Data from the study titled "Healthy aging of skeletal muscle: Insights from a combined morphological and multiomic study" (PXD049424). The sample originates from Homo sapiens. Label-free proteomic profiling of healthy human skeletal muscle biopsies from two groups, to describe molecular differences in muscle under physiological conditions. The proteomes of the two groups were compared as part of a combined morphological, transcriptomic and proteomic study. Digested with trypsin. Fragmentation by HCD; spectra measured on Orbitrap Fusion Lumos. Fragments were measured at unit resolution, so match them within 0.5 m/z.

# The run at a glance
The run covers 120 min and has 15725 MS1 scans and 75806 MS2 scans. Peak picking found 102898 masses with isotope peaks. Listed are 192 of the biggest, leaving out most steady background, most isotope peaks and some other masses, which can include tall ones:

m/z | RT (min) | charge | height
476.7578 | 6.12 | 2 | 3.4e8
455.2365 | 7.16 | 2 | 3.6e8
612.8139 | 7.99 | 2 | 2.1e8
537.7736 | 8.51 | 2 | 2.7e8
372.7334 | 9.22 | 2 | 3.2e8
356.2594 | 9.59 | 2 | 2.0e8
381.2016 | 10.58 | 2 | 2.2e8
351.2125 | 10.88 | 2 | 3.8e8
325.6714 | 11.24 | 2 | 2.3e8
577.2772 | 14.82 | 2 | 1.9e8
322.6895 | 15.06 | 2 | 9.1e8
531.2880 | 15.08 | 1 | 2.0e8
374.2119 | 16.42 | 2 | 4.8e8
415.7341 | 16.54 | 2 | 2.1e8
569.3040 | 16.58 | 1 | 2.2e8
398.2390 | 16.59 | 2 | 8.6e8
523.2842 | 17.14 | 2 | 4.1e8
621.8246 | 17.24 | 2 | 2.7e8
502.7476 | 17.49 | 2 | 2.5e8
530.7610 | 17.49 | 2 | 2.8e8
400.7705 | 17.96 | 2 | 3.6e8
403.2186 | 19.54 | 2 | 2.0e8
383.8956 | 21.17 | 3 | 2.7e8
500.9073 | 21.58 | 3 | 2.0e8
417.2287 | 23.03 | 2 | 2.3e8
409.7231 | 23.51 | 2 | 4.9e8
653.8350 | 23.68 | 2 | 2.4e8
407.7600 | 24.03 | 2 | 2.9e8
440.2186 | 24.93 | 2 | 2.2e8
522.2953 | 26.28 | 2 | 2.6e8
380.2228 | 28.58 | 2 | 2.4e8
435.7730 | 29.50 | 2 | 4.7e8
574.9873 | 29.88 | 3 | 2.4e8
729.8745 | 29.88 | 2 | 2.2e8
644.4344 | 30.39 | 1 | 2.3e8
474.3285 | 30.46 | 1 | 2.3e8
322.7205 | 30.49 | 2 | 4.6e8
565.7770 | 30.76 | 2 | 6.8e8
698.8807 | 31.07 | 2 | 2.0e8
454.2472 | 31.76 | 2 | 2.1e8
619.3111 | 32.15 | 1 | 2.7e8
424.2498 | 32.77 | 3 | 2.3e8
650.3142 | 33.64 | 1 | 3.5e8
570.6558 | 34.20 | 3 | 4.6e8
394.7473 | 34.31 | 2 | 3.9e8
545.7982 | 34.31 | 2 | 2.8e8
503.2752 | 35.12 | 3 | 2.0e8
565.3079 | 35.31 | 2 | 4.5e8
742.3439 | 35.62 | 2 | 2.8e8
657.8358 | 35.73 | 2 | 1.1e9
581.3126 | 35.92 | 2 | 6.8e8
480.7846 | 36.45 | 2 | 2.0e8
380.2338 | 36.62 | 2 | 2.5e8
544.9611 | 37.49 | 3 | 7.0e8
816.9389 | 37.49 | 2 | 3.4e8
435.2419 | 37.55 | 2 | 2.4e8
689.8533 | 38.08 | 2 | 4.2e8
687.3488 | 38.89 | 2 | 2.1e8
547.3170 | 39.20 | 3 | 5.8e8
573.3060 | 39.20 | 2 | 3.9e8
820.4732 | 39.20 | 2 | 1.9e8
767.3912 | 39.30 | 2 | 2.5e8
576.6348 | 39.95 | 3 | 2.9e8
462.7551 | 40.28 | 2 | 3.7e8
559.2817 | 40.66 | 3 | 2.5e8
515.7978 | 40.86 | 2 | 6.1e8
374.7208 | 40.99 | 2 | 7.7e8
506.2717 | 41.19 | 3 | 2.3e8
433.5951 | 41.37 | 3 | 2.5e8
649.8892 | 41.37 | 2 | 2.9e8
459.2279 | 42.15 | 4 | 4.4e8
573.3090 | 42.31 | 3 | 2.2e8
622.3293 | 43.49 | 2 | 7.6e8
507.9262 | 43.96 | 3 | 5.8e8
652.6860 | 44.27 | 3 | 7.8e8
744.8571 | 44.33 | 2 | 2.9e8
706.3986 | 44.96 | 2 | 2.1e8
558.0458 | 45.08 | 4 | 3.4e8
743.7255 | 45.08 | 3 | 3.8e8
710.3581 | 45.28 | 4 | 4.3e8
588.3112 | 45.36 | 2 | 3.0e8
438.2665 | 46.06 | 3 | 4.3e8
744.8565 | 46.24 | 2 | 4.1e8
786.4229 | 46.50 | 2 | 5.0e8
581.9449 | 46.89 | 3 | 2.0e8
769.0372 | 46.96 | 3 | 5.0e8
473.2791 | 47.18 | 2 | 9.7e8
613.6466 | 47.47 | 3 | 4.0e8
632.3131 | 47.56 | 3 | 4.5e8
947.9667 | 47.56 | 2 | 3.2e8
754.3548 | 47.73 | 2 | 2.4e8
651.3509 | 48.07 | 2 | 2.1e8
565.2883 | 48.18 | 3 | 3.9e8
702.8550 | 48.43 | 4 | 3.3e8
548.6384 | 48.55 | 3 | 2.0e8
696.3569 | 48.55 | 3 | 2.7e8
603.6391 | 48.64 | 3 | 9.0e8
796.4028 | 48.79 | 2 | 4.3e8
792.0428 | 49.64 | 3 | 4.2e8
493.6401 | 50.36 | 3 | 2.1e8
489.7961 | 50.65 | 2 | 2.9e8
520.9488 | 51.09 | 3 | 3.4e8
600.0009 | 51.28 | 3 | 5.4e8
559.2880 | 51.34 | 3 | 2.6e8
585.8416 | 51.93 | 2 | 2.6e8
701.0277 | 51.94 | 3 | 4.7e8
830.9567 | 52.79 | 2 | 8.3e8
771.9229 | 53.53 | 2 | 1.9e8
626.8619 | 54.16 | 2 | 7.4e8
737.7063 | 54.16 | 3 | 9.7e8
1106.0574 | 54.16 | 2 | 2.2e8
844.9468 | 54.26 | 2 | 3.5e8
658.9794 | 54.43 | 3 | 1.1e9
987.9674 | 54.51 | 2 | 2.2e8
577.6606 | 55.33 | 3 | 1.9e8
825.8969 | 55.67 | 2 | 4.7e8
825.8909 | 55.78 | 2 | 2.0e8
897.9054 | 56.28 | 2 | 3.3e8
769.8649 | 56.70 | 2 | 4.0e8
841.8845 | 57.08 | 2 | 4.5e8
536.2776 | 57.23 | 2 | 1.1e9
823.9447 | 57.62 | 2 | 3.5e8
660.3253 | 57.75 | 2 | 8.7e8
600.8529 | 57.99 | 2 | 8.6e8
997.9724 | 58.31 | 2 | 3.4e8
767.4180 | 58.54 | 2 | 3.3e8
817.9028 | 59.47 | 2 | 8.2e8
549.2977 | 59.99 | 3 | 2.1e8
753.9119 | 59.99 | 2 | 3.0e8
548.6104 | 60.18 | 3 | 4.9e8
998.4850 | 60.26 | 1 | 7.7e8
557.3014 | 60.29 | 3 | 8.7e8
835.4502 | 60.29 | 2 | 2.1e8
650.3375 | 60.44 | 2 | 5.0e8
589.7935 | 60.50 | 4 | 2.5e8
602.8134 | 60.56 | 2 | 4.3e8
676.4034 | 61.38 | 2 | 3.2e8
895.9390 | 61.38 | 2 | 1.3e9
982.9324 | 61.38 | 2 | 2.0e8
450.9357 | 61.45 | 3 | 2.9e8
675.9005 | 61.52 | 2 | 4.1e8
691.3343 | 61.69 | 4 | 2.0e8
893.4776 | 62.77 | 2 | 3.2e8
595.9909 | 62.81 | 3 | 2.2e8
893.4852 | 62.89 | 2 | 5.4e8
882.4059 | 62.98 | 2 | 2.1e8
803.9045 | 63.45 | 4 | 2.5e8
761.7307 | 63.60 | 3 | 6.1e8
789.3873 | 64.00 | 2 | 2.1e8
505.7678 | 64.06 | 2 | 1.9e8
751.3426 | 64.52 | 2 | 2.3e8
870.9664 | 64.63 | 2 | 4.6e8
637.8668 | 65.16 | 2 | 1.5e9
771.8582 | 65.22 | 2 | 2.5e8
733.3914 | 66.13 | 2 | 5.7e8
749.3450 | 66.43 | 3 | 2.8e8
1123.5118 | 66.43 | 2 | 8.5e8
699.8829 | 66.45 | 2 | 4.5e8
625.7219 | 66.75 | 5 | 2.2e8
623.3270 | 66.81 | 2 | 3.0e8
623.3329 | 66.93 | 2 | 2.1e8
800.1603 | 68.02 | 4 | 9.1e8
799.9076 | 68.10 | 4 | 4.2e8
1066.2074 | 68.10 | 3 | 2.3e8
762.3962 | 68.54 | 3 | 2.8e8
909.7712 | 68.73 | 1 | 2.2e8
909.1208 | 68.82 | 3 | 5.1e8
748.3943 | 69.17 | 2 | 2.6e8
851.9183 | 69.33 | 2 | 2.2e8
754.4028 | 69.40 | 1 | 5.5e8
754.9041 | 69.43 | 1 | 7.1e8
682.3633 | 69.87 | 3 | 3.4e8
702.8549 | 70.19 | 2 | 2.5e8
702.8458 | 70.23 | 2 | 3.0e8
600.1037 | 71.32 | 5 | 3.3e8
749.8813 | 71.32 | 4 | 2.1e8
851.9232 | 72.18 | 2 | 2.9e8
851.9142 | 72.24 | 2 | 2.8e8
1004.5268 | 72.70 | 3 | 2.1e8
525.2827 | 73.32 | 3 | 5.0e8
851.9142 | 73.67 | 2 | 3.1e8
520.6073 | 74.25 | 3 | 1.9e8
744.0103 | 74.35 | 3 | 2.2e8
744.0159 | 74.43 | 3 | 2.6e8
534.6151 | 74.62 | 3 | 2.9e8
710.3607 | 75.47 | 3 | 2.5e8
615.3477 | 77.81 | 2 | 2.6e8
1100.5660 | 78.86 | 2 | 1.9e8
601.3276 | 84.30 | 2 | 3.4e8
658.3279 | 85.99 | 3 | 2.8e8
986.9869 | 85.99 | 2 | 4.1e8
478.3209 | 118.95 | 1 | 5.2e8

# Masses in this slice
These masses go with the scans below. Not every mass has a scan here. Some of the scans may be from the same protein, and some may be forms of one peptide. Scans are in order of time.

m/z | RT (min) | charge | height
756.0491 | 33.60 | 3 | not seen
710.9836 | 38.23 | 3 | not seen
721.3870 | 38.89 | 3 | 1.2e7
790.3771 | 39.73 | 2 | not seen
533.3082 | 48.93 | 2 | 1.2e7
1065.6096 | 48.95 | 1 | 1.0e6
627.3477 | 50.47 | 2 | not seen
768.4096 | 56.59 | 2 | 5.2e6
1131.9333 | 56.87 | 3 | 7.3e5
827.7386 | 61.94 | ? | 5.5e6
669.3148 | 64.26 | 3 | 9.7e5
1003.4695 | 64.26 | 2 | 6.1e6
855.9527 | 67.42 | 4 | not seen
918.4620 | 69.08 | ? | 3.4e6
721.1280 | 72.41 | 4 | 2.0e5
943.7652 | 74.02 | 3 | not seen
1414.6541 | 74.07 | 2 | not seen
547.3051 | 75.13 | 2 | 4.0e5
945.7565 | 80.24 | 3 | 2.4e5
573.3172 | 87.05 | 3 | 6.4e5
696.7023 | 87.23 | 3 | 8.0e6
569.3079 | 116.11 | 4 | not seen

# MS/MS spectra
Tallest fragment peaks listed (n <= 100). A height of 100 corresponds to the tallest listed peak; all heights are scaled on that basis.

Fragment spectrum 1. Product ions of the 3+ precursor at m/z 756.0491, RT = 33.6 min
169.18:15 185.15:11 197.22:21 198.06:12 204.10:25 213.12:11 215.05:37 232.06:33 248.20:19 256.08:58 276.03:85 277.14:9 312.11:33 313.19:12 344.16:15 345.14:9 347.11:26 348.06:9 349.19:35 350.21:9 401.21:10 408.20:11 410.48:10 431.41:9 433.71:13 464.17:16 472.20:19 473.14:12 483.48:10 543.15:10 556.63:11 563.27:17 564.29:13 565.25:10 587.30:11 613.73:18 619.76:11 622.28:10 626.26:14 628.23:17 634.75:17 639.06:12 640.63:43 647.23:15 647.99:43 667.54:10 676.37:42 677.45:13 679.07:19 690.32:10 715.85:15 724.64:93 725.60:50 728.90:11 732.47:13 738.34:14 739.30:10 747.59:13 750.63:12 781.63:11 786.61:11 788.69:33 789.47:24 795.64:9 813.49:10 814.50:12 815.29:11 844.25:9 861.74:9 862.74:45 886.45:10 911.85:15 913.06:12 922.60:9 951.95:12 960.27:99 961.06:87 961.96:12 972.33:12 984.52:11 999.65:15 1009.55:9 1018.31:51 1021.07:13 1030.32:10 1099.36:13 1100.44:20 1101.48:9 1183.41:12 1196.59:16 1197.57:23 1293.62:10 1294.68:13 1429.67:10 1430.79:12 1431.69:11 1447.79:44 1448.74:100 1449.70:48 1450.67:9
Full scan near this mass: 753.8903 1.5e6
ID: AC(cam)DPVFKPGPPTN(deam)AHIVDTTK (likely); else AC(cam)DPVFKPGPPTNAHIVDTTK isolated at M+1 (long shot)
From: Titin (TTN, Q8WZ42), if the peptide is right
Fragment annotation (best match): 204.10 [a2] | 232.06 [b2] | 248.20 [y2] | 347.11 [b3] | 349.19 [y3] | 350.21 [y3 M+1] | 464.17 [y4] | 543.15 [b5] | 563.27 [y5] | 647.99 [y12++] | 676.37 [y6] | 677.45 [y6 M+1] | 690.32 [b6] | 724.64 [y14++] | 788.69 [y15++] | 813.49 [y7] | 862.74 [y16++] | 960.27 [y18++] | 1018.31 [y19++] | 1100.44 [y10] | 1101.48 [y10 M+1] | 1197.57 [y11] | 1294.68 [y12] | 1448.74 [y14] | 1449.70 [y14 M+1]

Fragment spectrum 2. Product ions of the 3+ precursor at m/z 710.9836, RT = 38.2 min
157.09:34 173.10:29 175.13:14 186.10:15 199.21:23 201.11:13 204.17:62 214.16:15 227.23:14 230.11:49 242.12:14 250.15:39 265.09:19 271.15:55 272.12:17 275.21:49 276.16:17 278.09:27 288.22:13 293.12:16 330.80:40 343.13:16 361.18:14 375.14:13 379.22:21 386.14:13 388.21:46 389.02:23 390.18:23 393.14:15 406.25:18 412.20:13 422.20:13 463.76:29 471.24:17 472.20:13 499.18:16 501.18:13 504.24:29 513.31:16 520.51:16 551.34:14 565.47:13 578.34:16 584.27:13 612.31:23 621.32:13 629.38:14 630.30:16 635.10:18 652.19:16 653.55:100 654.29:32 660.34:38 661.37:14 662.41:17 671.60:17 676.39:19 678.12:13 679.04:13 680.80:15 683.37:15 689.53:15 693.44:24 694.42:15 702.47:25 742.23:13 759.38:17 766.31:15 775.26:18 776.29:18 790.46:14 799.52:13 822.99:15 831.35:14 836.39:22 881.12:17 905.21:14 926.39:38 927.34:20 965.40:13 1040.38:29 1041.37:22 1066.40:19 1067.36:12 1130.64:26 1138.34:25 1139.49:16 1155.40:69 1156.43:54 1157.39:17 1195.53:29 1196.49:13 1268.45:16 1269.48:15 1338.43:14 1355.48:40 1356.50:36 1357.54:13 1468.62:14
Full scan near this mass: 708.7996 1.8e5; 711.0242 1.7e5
ID: GVNYTQLSIDNC(triox)DRNDAGK (very likely)
From: Titin (TTN, Q8WZ42)
Fragment annotation: 157.09 [b2] | 186.10 [y2-H2O] | 204.17 [y2] | 271.15 [b3] | 275.21 [y3] | 330.80 [y6++] | 388.21 [y7++] | 390.18 [y4] | 463.76 [y8++] | 504.24 [y5] | 578.34 [y10++] | 635.10 [y11++] | 660.34 [y6] | 661.37 [y6 M+1] | 759.38 [b7-NH3] | 775.26 [y7] | 926.39 [y8] | 927.34 [y8 M+1] | 1040.38 [y9] | 1041.37 [y9 M+1] | 1155.40 [y10] | 1156.43 [y10 M+1] | 1268.45 [y11] | 1269.48 [y11 M+1] | 1355.48 [y12] | 1356.50 [y12 M+1] | 1468.62 [y13]

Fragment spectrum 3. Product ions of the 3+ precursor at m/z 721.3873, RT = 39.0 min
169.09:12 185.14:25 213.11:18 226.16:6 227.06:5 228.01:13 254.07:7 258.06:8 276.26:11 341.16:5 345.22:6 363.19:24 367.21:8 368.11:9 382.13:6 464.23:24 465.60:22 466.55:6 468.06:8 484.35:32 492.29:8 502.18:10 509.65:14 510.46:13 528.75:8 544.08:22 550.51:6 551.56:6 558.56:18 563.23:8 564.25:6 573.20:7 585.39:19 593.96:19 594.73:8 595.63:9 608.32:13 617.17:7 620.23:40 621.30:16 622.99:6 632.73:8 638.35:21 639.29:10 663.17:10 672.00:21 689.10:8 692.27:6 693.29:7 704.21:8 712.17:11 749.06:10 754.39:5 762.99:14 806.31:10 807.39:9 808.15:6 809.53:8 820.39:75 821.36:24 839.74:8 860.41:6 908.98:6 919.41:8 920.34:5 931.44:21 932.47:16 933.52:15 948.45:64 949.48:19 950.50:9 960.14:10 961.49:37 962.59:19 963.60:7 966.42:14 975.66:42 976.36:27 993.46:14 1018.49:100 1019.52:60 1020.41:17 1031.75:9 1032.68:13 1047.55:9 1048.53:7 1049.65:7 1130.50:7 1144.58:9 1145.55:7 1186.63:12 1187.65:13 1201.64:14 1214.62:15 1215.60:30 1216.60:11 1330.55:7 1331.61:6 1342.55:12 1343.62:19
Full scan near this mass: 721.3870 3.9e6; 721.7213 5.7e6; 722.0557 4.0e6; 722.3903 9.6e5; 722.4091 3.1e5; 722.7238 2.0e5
ID: VLDRPGPPEGPVQVTGVTSEK (near certain)
From: Titin (TTN, Q8WZ42)
Fragment annotation: 185.14 [a2] | 213.11 [b2] | 276.26 [y2] | 345.22 [y3-H2O] | 363.19 [y3] | 368.11 [b7++] | 464.23 [y4] | 484.35 [b4] | 558.56 [b11++] | 563.23 [y5] | 608.32 [b12++] | 620.23 [y6] | 638.35 [b6] | 639.29 [b6 M+1] | 672.00 [b13++] | 762.99 [y15++ or b15-H2O++] | 820.39 [y8] | 821.36 [y8 M+1] | 908.98 [y18-H2O++] | 931.44 [y9-NH3] | 948.45 [y9] | 949.48 [y9 M+1] | 961.49 [b9] | 962.59 [b9 M+1] | 975.66 [y19++] | 1018.49 [b10] | 1019.52 [b10 M+1] | 1047.55 [y10] | 1048.53 [y10 M+1] | 1144.58 [y11] | 1145.55 [y11 M+1] | 1201.64 [y12] | 1214.62 [b12] | 1330.55 [y13] | 1331.61 [y13 M+1]

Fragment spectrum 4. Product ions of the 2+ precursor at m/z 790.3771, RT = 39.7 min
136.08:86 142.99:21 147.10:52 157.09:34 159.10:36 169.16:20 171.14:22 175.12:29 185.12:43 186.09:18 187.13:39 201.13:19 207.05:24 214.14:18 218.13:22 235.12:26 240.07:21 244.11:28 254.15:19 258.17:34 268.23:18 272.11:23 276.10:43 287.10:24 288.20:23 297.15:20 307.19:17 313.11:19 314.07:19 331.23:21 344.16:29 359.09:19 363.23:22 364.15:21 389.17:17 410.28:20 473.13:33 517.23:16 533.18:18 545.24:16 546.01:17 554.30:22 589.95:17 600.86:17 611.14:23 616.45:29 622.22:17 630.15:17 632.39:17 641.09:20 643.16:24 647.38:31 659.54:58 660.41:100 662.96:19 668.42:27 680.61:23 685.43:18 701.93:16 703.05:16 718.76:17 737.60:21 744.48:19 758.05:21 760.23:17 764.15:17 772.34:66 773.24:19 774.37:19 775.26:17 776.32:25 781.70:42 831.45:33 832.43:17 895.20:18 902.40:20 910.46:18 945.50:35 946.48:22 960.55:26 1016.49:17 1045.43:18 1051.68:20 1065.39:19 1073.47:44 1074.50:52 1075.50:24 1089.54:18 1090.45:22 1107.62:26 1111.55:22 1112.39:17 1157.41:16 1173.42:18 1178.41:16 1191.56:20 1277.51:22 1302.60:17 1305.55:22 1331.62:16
ID: (fo)-EEGEFTDKVQIEK (very likely)
From: Titin (TTN, Q8WZ42)
Fragment annotation: 147.10 [y1] | 258.17 [y2-H2O] | 276.10 [y2] | 287.10 [b2] | 344.16 [b3] | 389.17 [y3] | 473.13 [b4] | 517.23 [y4] | 554.30 [y9++] | 616.45 [y5] | 647.38 [y11++] | 744.48 [y6] | 781.70 [p-H2O++] | 960.55 [y8] | 1045.43 [b9-H2O] | 1107.62 [y9] | 1173.42 [b10-H2O] | 1191.56 [b10]

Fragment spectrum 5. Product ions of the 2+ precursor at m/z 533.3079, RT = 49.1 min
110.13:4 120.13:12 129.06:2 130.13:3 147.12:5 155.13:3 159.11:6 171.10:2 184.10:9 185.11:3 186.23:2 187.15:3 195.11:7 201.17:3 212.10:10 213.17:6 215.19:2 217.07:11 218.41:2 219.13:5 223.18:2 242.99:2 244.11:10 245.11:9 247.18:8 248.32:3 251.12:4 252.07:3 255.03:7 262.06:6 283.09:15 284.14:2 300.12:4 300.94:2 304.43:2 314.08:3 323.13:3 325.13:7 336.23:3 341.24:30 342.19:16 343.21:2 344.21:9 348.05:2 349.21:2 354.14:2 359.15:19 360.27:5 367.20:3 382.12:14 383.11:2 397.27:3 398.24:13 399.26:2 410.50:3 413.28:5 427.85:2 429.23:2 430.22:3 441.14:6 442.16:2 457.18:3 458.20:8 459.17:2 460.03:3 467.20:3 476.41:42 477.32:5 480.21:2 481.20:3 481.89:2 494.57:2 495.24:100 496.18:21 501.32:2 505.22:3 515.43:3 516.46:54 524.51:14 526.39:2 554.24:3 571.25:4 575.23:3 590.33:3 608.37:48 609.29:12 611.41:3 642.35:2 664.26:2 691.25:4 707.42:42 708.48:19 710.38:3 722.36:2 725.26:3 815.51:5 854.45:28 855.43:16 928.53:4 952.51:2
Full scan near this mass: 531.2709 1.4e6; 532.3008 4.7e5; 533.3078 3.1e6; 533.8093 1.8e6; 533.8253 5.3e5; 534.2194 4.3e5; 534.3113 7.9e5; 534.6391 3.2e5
ID: NPFVLPGPPK (near certain)
From: Titin (TTN, Q8WZ42)
Fragment annotation: 120.13 [imm F] | 129.06 [y1-H2O] | 147.12 [y1] | 184.10 [a2] | 195.11 [b2-NH3] | 212.10 [b2] | 244.11 [y2] | 341.24 [y3] | 359.15 [b3] | 360.27 [b3 M+1] | 398.24 [y4] | 399.26 [y4 M+1] | 430.22 [a4] | 441.14 [b4-NH3] | 442.16 [b4-NH3 M+1] | 458.20 [b4] | 459.17 [b4 M+1] | 476.41 [y9++] | 495.24 [y5] | 496.18 [y5 M+1] | 524.51 [p-H2O++] | 554.24 [b5-NH3] | 571.25 [b5] | 608.37 [y6] | 609.29 [y6 M+1] | 707.42 [y7] | 708.48 [y7 M+1] | 854.45 [y8] | 855.43 [y8 M+1]

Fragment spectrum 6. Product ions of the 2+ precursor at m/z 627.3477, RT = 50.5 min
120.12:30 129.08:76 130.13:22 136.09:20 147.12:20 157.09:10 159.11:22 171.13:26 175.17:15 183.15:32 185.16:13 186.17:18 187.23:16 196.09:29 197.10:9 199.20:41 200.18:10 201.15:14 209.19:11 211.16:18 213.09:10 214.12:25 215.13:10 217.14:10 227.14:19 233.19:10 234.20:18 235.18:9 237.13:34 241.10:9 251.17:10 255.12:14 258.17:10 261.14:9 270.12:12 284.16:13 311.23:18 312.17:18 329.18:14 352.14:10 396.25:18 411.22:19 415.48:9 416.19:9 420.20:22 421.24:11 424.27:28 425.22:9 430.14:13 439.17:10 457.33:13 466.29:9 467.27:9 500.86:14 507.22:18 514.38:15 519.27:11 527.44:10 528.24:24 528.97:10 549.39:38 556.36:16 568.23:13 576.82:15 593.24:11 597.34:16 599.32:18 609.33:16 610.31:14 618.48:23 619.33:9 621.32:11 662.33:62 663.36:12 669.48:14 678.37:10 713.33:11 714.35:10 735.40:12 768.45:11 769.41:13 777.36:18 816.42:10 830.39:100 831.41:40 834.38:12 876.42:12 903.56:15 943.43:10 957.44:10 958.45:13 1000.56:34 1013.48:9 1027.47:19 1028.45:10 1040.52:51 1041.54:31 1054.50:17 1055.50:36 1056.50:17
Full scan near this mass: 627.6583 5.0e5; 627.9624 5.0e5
ID: (fo)-GKPIPDVVWSK (very likely)
From: Titin (TTN, Q8WZ42)
Fragment annotation: 129.08 [y1-H2O] | 147.12 [y1] | 159.11 [imm W] | 186.17 [a2] | 196.09 [b2-H2O] | 214.12 [b2] | 217.14 [y2-NH3] | 234.20 [y2] | 311.23 [b3] | 396.25 [a4] | 420.20 [y3] | 424.27 [b4] | 425.22 [b4 M+1] | 519.27 [y4] | 735.40 [b7] | 816.42 [b8-H2O] | 830.39 [y7] | 831.41 [y7 M+1] | 834.38 [b8] | 943.43 [y8] | 1040.52 [y9] | 1041.54 [y9 M+1]

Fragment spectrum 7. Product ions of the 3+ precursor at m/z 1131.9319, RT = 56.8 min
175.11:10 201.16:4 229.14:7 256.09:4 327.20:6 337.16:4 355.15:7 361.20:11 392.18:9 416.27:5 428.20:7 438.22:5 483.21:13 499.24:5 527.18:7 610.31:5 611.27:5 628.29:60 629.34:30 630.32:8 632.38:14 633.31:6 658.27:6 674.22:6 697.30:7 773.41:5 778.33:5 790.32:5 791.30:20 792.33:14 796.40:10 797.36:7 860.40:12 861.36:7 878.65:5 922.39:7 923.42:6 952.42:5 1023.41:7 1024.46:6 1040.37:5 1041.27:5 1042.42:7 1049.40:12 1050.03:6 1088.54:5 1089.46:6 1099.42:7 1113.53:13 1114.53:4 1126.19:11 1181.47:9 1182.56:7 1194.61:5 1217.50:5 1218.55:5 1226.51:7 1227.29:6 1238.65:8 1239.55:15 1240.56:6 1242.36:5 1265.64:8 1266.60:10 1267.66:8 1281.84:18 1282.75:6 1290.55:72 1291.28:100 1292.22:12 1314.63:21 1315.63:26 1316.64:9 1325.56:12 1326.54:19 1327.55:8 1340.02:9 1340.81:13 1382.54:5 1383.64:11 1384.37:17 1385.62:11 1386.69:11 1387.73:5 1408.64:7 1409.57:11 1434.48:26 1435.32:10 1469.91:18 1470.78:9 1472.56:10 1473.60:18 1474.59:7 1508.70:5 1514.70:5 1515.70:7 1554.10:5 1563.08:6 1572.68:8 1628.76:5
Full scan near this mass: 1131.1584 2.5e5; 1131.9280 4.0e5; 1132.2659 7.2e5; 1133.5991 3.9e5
ID: unidentified

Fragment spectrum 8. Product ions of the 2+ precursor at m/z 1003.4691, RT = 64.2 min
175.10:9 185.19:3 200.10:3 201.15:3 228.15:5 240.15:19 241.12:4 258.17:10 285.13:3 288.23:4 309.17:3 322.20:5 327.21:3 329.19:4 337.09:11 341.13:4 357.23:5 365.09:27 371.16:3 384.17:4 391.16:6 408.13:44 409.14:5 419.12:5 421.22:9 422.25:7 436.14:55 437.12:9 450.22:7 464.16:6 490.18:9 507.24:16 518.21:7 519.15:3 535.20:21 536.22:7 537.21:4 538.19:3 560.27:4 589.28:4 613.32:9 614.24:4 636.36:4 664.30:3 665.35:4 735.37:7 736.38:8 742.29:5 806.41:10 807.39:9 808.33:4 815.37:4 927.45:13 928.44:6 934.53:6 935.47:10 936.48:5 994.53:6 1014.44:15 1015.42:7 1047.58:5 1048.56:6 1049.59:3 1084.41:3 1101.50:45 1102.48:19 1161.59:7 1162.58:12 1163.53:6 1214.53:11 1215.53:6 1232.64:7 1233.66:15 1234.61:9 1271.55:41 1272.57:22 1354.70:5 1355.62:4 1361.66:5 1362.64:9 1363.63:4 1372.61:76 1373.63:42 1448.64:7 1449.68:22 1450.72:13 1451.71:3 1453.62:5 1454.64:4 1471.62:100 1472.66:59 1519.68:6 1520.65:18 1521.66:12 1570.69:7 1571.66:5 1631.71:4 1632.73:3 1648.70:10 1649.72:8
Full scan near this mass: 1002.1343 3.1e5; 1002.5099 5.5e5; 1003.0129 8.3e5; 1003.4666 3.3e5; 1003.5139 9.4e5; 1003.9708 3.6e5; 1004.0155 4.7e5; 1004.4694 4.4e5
ID: VC(triox)NAVVTGLSSGQEYQFR (very likely)
From: Titin (TTN, Q8WZ42)
Fragment annotation: 175.10 [y1] | 322.20 [y2] | 337.09 [a3] | 365.09 [b3] | 408.13 [a4] | 419.12 [b4-NH3] | 436.14 [b4] | 437.12 [b4 M+1] | 450.22 [y3] | 507.24 [a5] | 518.21 [b5-NH3] | 535.20 [b5] | 536.22 [b5 M+1] | 613.32 [y4] | 614.24 [y4 M+1] | 636.36 [y11++] | 735.37 [b7] | 736.38 [y13++] | 742.29 [y5] | 927.45 [y7] | 928.44 [y7 M+1] | 994.53 [p-H2O++] | 1014.44 [y8] | 1015.42 [y8 M+1] | 1084.41 [y9-NH3] | 1101.50 [y9] | 1102.48 [y9 M+1] | 1214.53 [y10] | 1215.53 [y10 M+1] | 1271.55 [y11] | 1272.57 [y11 M+1] | 1354.70 [y12-H2O] | 1372.61 [y12] | 1373.63 [y12 M+1] | 1453.62 [y13-H2O] | 1471.62 [y13] | 1472.66 [y13 M+1] | 1570.69 [y14] | 1571.66 [y14 M+1]

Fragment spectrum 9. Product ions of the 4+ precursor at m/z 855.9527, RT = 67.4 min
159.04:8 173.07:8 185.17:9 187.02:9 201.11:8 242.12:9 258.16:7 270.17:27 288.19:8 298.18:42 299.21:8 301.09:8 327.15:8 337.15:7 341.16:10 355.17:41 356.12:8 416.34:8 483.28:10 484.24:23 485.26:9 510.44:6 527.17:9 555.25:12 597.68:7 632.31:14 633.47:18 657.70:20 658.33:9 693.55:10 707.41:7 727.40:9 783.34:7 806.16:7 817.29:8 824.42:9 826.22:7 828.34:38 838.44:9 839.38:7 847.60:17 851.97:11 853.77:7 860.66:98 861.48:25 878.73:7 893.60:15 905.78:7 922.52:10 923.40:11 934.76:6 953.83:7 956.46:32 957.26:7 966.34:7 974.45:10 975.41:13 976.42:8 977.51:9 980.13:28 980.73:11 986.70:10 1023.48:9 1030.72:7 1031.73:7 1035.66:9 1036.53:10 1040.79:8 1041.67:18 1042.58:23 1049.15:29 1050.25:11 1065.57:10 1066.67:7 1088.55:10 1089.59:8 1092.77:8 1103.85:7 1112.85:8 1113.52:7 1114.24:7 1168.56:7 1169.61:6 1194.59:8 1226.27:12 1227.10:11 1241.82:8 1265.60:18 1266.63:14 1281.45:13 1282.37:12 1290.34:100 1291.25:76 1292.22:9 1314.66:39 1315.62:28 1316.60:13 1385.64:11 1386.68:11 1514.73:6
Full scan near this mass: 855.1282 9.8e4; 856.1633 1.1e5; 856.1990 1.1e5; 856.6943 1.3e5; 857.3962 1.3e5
ID: (fo)-VGLGEATSVPGTVKPEDKLEAPELDLDSELRK (very likely)
From: Titin (TTN, Q8WZ42)
Fragment annotation: 185.17 [b2] | 270.17 [a3] | 298.18 [b3] | 327.15 [a4] | 337.15 [b4-H2O] | 355.17 [b4] | 356.12 [b4 M+1] | 416.34 [y3] | 484.24 [b5] | 485.26 [b5 M+1] | 555.25 [b6] | 632.31 [y5] | 693.55 [y12++] | 824.42 [b9-H2O or b17-H2O++] | 828.34 [y22+++] | 860.66 [y23+++] | 893.60 [y24+++] | 956.46 [y26+++] | 975.41 [y8] | 976.42 [y8 M+1] | 980.13 [y27+++] | 1049.15 [y18++] | 1088.55 [y9] | 1089.59 [y9 M+1] | 1113.52 [y19++] | 1168.56 [a13] | 1241.82 [y22++] | 1290.34 [y23++] | 1314.66 [y11] | 1315.62 [y11 M+1] | 1385.64 [y12] | 1386.68 [y12 M+1] | 1514.73 [y13]

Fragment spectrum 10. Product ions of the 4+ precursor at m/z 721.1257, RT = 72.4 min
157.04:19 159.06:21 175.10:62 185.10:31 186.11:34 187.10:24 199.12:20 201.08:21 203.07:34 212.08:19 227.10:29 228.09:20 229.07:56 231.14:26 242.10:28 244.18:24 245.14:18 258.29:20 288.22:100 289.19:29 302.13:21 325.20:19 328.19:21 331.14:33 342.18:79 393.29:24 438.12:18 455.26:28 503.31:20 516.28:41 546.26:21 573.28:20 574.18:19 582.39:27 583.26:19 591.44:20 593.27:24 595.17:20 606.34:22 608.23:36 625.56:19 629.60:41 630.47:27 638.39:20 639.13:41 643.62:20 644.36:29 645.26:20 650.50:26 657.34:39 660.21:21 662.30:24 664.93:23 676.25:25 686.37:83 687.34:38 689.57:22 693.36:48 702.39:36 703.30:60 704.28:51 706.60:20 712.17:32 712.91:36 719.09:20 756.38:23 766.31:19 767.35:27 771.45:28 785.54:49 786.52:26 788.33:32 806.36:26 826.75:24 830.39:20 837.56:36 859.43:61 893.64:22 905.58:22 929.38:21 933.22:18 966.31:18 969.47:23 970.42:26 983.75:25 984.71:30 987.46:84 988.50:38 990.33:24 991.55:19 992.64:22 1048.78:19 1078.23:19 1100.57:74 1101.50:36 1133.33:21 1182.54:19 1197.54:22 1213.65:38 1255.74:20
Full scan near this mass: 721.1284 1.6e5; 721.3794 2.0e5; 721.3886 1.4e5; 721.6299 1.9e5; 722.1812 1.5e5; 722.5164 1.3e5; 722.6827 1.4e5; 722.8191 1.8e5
ID: TTGLDEGLEYEFKVSAENIVGIGKPSK (very likely)
From: Titin (TTN, Q8WZ42)
Fragment annotation: 175.10 [a2] | 185.10 [b2-H2O] | 203.07 [b2] | 242.10 [b3-H2O] | 331.14 [y3] | 516.28 [y5] | 629.60 [y6] | 650.50 [y13++] | 686.37 [y7] | 687.34 [y7 M+1] | 785.54 [y8] | 786.52 [y8 M+1] | 837.56 [y16++] | 983.75 [y18++ or b18-H2O++] | 992.64 [b18++] | 1133.33 [y21++] | 1197.54 [y22++]

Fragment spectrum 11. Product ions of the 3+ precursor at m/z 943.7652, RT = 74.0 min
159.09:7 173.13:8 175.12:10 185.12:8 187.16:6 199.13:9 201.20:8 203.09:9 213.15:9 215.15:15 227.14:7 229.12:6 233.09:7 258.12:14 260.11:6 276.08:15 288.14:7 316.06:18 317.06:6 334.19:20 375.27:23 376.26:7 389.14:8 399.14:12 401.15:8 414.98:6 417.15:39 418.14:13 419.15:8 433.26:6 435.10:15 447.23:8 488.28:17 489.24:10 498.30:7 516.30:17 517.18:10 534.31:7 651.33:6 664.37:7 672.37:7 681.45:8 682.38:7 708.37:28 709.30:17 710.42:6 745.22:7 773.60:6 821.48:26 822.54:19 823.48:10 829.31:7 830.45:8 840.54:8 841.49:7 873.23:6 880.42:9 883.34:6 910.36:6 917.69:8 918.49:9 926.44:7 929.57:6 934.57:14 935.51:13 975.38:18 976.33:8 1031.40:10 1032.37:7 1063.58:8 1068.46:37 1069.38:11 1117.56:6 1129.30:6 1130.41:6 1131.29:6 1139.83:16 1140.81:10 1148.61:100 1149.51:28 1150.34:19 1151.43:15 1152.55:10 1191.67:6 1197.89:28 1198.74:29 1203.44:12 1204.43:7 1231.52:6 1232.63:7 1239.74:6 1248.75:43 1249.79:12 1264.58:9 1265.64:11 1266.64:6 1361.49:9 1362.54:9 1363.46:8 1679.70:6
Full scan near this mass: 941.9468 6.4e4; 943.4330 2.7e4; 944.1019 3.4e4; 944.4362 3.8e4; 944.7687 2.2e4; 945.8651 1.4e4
ID: DSMTVC(cam)WN(deam)RPDSDGGSEIIGYIVEK (likely)
From: Titin (TTN, Q8WZ42), if the peptide is right
Fragment annotation: 159.09 [imm W] | 175.12 [a2] | 185.12 [b2-H2O] | 203.09 [b2] | 258.12 [y2-H2O] | 276.08 [y2] | 316.06 [b3-H2O] | 334.19 [b3] | 375.27 [y3] | 376.26 [y3 M+1] | 417.15 [b4-H2O] | 418.14 [b4-H2O M+1] | 435.10 [b4] | 488.28 [y4] | 534.31 [b5] | 651.33 [y5] | 681.45 [y13-H2O++] | 708.37 [y6] | 709.30 [y6 M+1] | 821.48 [y7] | 880.42 [b7] | 934.57 [y8] | 975.38 [y18++] | 1063.58 [y9] | 1068.46 [y19++] | 1148.61 [y20++] | 1197.89 [y21++] | 1231.52 [b10-NH3] | 1248.75 [y22++] | 1264.58 [y12] | 1679.70 [b15]

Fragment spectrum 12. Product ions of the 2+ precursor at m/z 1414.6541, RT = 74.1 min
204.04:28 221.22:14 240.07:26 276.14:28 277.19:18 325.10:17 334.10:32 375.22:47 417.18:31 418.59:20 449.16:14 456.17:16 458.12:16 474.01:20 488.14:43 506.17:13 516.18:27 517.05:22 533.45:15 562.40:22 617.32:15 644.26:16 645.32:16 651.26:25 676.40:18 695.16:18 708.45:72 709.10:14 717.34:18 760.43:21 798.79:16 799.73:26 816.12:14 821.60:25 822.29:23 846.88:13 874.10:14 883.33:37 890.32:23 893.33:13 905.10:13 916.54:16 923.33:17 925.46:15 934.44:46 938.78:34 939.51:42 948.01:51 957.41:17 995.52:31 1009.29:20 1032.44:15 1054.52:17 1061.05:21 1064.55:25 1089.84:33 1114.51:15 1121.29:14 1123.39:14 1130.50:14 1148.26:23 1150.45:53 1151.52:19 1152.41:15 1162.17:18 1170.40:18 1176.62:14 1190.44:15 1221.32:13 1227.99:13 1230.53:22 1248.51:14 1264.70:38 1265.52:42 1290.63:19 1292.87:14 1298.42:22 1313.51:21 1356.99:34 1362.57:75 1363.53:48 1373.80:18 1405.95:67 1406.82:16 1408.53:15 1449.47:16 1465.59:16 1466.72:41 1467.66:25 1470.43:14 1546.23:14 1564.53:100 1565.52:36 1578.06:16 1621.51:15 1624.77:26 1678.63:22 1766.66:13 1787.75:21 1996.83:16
ID: DSMTVC(cam)WNRPDSDGGSEIIGYIVEK (near certain)
From: Titin (TTN, Q8WZ42)
Fragment annotation: 276.14 [y2] | 334.10 [b3] | 375.22 [y3] | 417.18 [b4-H2O] | 488.14 [y4] | 506.17 [a5] | 516.18 [b5-H2O] | 651.26 [y5] | 708.45 [y6] | 821.60 [y7] | 883.33 [b16++] | 916.54 [y8-H2O] | 934.44 [y8] | 948.01 [b17++] | 1061.05 [b19++] | 1148.26 [y20++] | 1150.45 [b9] | 1151.52 [b9 M+1] | 1230.53 [b10-NH3] | 1264.70 [y12] | 1313.51 [y23++] | 1356.99 [y24++] | 1362.57 [b11] | 1363.53 [b11 M+1] | 1405.95 [p-H2O++] | 1449.47 [b12] | 1466.72 [y14] | 1467.66 [y14 M+1] | 1564.53 [b13] | 1565.52 [b13 M+1] | 1621.51 [b14] | 1678.63 [b15]

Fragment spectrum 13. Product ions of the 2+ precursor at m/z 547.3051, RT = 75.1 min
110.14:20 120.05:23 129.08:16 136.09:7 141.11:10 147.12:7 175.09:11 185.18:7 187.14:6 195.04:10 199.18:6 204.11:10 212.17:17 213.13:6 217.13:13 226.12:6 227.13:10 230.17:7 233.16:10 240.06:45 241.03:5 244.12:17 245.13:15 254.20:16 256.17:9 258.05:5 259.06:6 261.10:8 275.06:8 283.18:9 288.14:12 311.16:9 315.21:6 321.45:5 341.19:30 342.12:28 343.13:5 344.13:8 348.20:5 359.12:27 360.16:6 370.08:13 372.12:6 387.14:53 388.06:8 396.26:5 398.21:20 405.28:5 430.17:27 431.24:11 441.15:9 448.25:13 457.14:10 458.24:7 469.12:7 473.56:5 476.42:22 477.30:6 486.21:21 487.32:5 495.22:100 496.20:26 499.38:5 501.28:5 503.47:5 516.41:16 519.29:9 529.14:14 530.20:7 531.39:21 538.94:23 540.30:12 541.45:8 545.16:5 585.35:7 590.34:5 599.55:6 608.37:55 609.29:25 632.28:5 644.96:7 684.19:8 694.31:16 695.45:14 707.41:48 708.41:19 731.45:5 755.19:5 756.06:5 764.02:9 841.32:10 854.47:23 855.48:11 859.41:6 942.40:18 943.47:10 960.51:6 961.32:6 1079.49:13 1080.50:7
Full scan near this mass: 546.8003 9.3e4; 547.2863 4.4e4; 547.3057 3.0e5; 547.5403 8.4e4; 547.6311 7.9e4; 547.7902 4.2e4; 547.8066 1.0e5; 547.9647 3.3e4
Compared with scan 5, the neutral mass is about 27.99 Da heavier. Shared peaks include that scan's y2, y3, y4, y5, y6, y7, y8 and y9++. Moved by the same mass: that scan's b2 to 240.06, b3 to 387.14, b4 to 486.21.
ID: (fo)-NPFVLPGPPK (very likely)
From: Titin (TTN, Q8WZ42)
Fragment annotation: 120.05 [imm F] | 129.08 [y1-H2O] | 147.12 [y1] | 212.17 [a2] | 226.12 [y2-H2O] | 227.13 [y2-NH3] | 240.06 [b2] | 244.12 [y2] | 341.19 [y3] | 359.12 [a3] | 370.08 [b3-NH3] | 387.14 [b3] | 388.06 [b3 M+1] | 398.21 [y4] | 469.12 [b4-NH3] | 476.42 [y9++] | 486.21 [b4] | 487.32 [b4 M+1] | 495.22 [y5] | 496.20 [y5 M+1] | 590.34 [y6-H2O] | 608.37 [y6] | 609.29 [y6 M+1] | 707.41 [y7] | 708.41 [y7 M+1] | 854.47 [y8] | 855.48 [y8 M+1]

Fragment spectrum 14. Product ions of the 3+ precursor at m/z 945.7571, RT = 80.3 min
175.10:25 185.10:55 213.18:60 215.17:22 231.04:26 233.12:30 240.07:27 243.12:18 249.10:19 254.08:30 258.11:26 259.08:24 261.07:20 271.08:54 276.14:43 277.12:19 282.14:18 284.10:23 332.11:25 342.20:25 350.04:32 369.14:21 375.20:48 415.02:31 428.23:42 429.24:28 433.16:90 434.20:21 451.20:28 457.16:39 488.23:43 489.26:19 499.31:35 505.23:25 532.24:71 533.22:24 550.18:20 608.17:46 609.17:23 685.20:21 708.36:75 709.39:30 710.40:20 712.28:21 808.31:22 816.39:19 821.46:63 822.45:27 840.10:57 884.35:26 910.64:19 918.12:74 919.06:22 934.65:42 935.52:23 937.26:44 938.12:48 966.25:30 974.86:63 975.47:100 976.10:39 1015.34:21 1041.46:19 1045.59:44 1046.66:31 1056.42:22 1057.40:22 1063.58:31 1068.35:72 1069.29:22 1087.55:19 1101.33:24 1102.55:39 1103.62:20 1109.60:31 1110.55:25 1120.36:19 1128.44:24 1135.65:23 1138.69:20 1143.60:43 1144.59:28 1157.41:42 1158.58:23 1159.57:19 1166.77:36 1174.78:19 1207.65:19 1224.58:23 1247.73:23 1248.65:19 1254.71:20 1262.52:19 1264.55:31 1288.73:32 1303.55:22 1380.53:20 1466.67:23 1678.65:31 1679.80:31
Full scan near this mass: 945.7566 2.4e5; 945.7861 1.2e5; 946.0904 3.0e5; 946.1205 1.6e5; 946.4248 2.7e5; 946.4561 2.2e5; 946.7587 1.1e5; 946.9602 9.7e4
Against scan 12, this peptide measures about 6.96 Da heavier. The peaks in common include scan 12's y2, y3, y4, y6, y7, y8, y12 and y14. Shifted by that mass: scan 12's b9 to 1157.41.
ID: DSM(ox)TVC(triox)WNRPDSDGGSEIIGYIVEK (very likely)
From: Titin (TTN, Q8WZ42)
Fragment annotation: 175.10 [a2] | 258.11 [y2-H2O] | 276.14 [y2] | 332.11 [b3-H2O] | 350.04 [b3] | 375.20 [y3] | 433.16 [b4-H2O] | 434.20 [b4-H2O M+1] | 451.20 [b4] | 488.23 [y4] | 489.26 [y4 M+1] | 532.24 [y9++ or b5-H2O] | 550.18 [b5] | 685.20 [b11++] | 708.36 [y6] | 709.39 [y6 M+1] | 821.46 [y7] | 822.45 [y7 M+1] | 840.10 [y16++] | 918.12 [y17++] | 934.65 [y8] | 935.52 [y8 M+1] | 975.47 [y18++] | 1063.58 [y9] | 1068.35 [y19++] | 1143.60 [y20++] | 1157.41 [b9] | 1158.58 [b9 M+1] | 1174.78 [b21++] | 1207.65 [y11] | 1264.55 [y12] | 1466.67 [y14] | 1678.65 [y16] | 1679.80 [y16 M+1]

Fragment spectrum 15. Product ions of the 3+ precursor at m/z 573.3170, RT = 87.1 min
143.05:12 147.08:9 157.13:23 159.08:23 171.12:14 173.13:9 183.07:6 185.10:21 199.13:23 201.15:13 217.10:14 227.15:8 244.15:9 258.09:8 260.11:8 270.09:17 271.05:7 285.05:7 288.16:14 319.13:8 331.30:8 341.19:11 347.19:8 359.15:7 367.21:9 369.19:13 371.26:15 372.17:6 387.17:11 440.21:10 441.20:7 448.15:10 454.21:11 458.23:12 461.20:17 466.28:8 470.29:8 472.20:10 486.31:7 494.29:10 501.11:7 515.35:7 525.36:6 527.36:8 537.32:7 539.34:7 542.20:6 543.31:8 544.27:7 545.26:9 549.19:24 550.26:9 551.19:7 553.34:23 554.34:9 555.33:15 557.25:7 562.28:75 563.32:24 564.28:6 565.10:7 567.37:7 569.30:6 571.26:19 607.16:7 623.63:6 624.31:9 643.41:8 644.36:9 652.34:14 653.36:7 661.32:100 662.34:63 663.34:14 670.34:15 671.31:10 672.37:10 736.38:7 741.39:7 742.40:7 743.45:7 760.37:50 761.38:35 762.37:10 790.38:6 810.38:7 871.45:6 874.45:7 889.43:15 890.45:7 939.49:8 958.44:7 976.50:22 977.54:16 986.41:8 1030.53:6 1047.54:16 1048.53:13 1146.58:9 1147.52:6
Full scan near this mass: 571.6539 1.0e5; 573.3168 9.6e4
ID: LAWTVVASEVVTNSLK isolated at M+1 (toss-up)
From: Titin (TTN, Q8WZ42), if the peptide is right
Fragment annotation: 147.08 [y1] | 157.13 [a2] | 159.08 [imm W] | 185.10 [b2] | 260.11 [y2] | 331.30 [y6++] | 347.19 [y3] | 371.26 [b3] | 454.21 [b4-H2O] | 461.20 [y4] | 470.29 [b9-H2O++] | 472.20 [b4] | 543.31 [a5] | 545.26 [y5-NH3] | 562.28 [y5] | 563.32 [y5 M+1] | 569.30 [b11-H2O++] | 571.26 [b5] | 644.36 [y6-NH3] | 652.34 [b6-H2O] | 653.36 [b6-H2O M+1] | 661.32 [y6] | 670.34 [b6] | 741.39 [b7] | 742.40 [y7-H2O] | 743.45 [y7-NH3] | 760.37 [y7] | 810.38 [b8-H2O] | 871.45 [y8-H2O] | 889.43 [y8] | 890.45 [y8 M+1] | 939.49 [b9-H2O] | 958.44 [y9-H2O] | 976.50 [y9] | 977.54 [y9 M+1] | 1030.53 [y10-NH3] | 1047.54 [y10] | 1048.53 [y10 M+1] | 1146.58 [y11] | 1147.52 [y11 M+1]

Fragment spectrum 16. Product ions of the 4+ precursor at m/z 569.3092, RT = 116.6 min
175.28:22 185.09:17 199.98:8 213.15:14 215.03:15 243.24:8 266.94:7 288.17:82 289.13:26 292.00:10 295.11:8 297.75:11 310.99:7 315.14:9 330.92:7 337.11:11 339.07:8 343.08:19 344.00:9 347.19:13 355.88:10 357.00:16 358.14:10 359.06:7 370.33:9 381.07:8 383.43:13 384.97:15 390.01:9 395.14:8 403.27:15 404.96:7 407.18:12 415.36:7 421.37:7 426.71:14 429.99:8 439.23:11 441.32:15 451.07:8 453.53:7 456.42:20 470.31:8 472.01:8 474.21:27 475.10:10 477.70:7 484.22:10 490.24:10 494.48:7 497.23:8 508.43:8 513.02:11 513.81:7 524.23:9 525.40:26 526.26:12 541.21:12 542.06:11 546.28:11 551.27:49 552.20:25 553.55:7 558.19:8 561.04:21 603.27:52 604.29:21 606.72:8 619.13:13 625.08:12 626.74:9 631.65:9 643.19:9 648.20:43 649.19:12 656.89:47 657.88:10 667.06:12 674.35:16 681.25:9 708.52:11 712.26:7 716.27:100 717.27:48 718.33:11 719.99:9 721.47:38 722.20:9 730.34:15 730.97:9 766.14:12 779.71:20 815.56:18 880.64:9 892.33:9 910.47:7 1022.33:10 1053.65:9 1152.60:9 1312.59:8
ID: YKDVIVVHAGETFVLEADIR (near certain)
From: Titin (TTN, Q8WZ42)
Fragment annotation: 175.28 [y1] | 288.17 [y2] | 292.00 [b2] | 403.27 [y3] | 407.18 [b3] | 474.21 [y4] | 475.10 [y4 M+1] | 477.70 [b8++] | 558.19 [b15+++] | 603.27 [y5] | 604.29 [y5 M+1] | 648.20 [b12-H2O++ or b12-NH3++] | 656.89 [b12++] | 716.27 [y6] | 717.27 [y6 M+1] | 721.47 [b13-H2O++] | 730.34 [b13++] | 815.56 [y7] | 1312.59 [b12]

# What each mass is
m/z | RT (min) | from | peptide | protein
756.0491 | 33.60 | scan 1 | AC(cam)DPVFKPGPPTN(deam)AHIVDTTK (uncertain) | TTN, if the peptide is right
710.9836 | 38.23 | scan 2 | GVNYTQLSIDNC(triox)DRNDAGK | TTN
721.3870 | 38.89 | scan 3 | VLDRPGPPEGPVQVTGVTSEK | TTN
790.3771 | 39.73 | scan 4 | (fo)-EEGEFTDKVQIEK | TTN
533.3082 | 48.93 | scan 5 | NPFVLPGPPK | TTN
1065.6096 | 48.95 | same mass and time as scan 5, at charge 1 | NPFVLPGPPK | TTN
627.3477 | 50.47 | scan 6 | (fo)-GKPIPDVVWSK | TTN
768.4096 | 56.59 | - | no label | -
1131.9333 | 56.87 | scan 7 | no label | -
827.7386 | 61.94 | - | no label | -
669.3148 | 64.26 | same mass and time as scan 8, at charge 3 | VC(triox)NAVVTGLSSGQEYQFR | TTN
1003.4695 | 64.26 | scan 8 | VC(triox)NAVVTGLSSGQEYQFR | TTN
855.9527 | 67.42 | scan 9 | (fo)-VGLGEATSVPGTVKPEDKLEAPELDLDSELRK | TTN
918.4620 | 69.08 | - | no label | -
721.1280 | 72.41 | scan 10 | TTGLDEGLEYEFKVSAENIVGIGKPSK | TTN
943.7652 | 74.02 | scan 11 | DSMTVC(cam)WN(deam)RPDSDGGSEIIGYIVEK (uncertain) | TTN, if the peptide is right
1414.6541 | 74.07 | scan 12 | DSMTVC(cam)WNRPDSDGGSEIIGYIVEK | TTN
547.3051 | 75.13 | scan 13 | (fo)-NPFVLPGPPK | TTN
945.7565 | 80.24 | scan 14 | DSM(ox)TVC(triox)WNRPDSDGGSEIIGYIVEK | TTN
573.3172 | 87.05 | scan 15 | LAWTVVASEVVTNSLK isolated at M+1 (only a guess) | TTN, if the peptide is right
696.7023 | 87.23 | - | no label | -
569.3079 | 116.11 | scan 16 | YKDVIVVHAGETFVLEADIR | TTN

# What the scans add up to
- Scans 2, 3, 4, 5, 6, 8, 9, 10, 12, 13, 14 and 16: 10 peptides of Titin (TTN, Q8WZ42). These scans cover residues 24642-24662, 24741-24750, 24760-24784, 24928-24959, 24988-25019, 25194-25211, 25493-25519 and 25640-25670 of its 34350 residues. Scans 1, 11 and 15 may belong here too.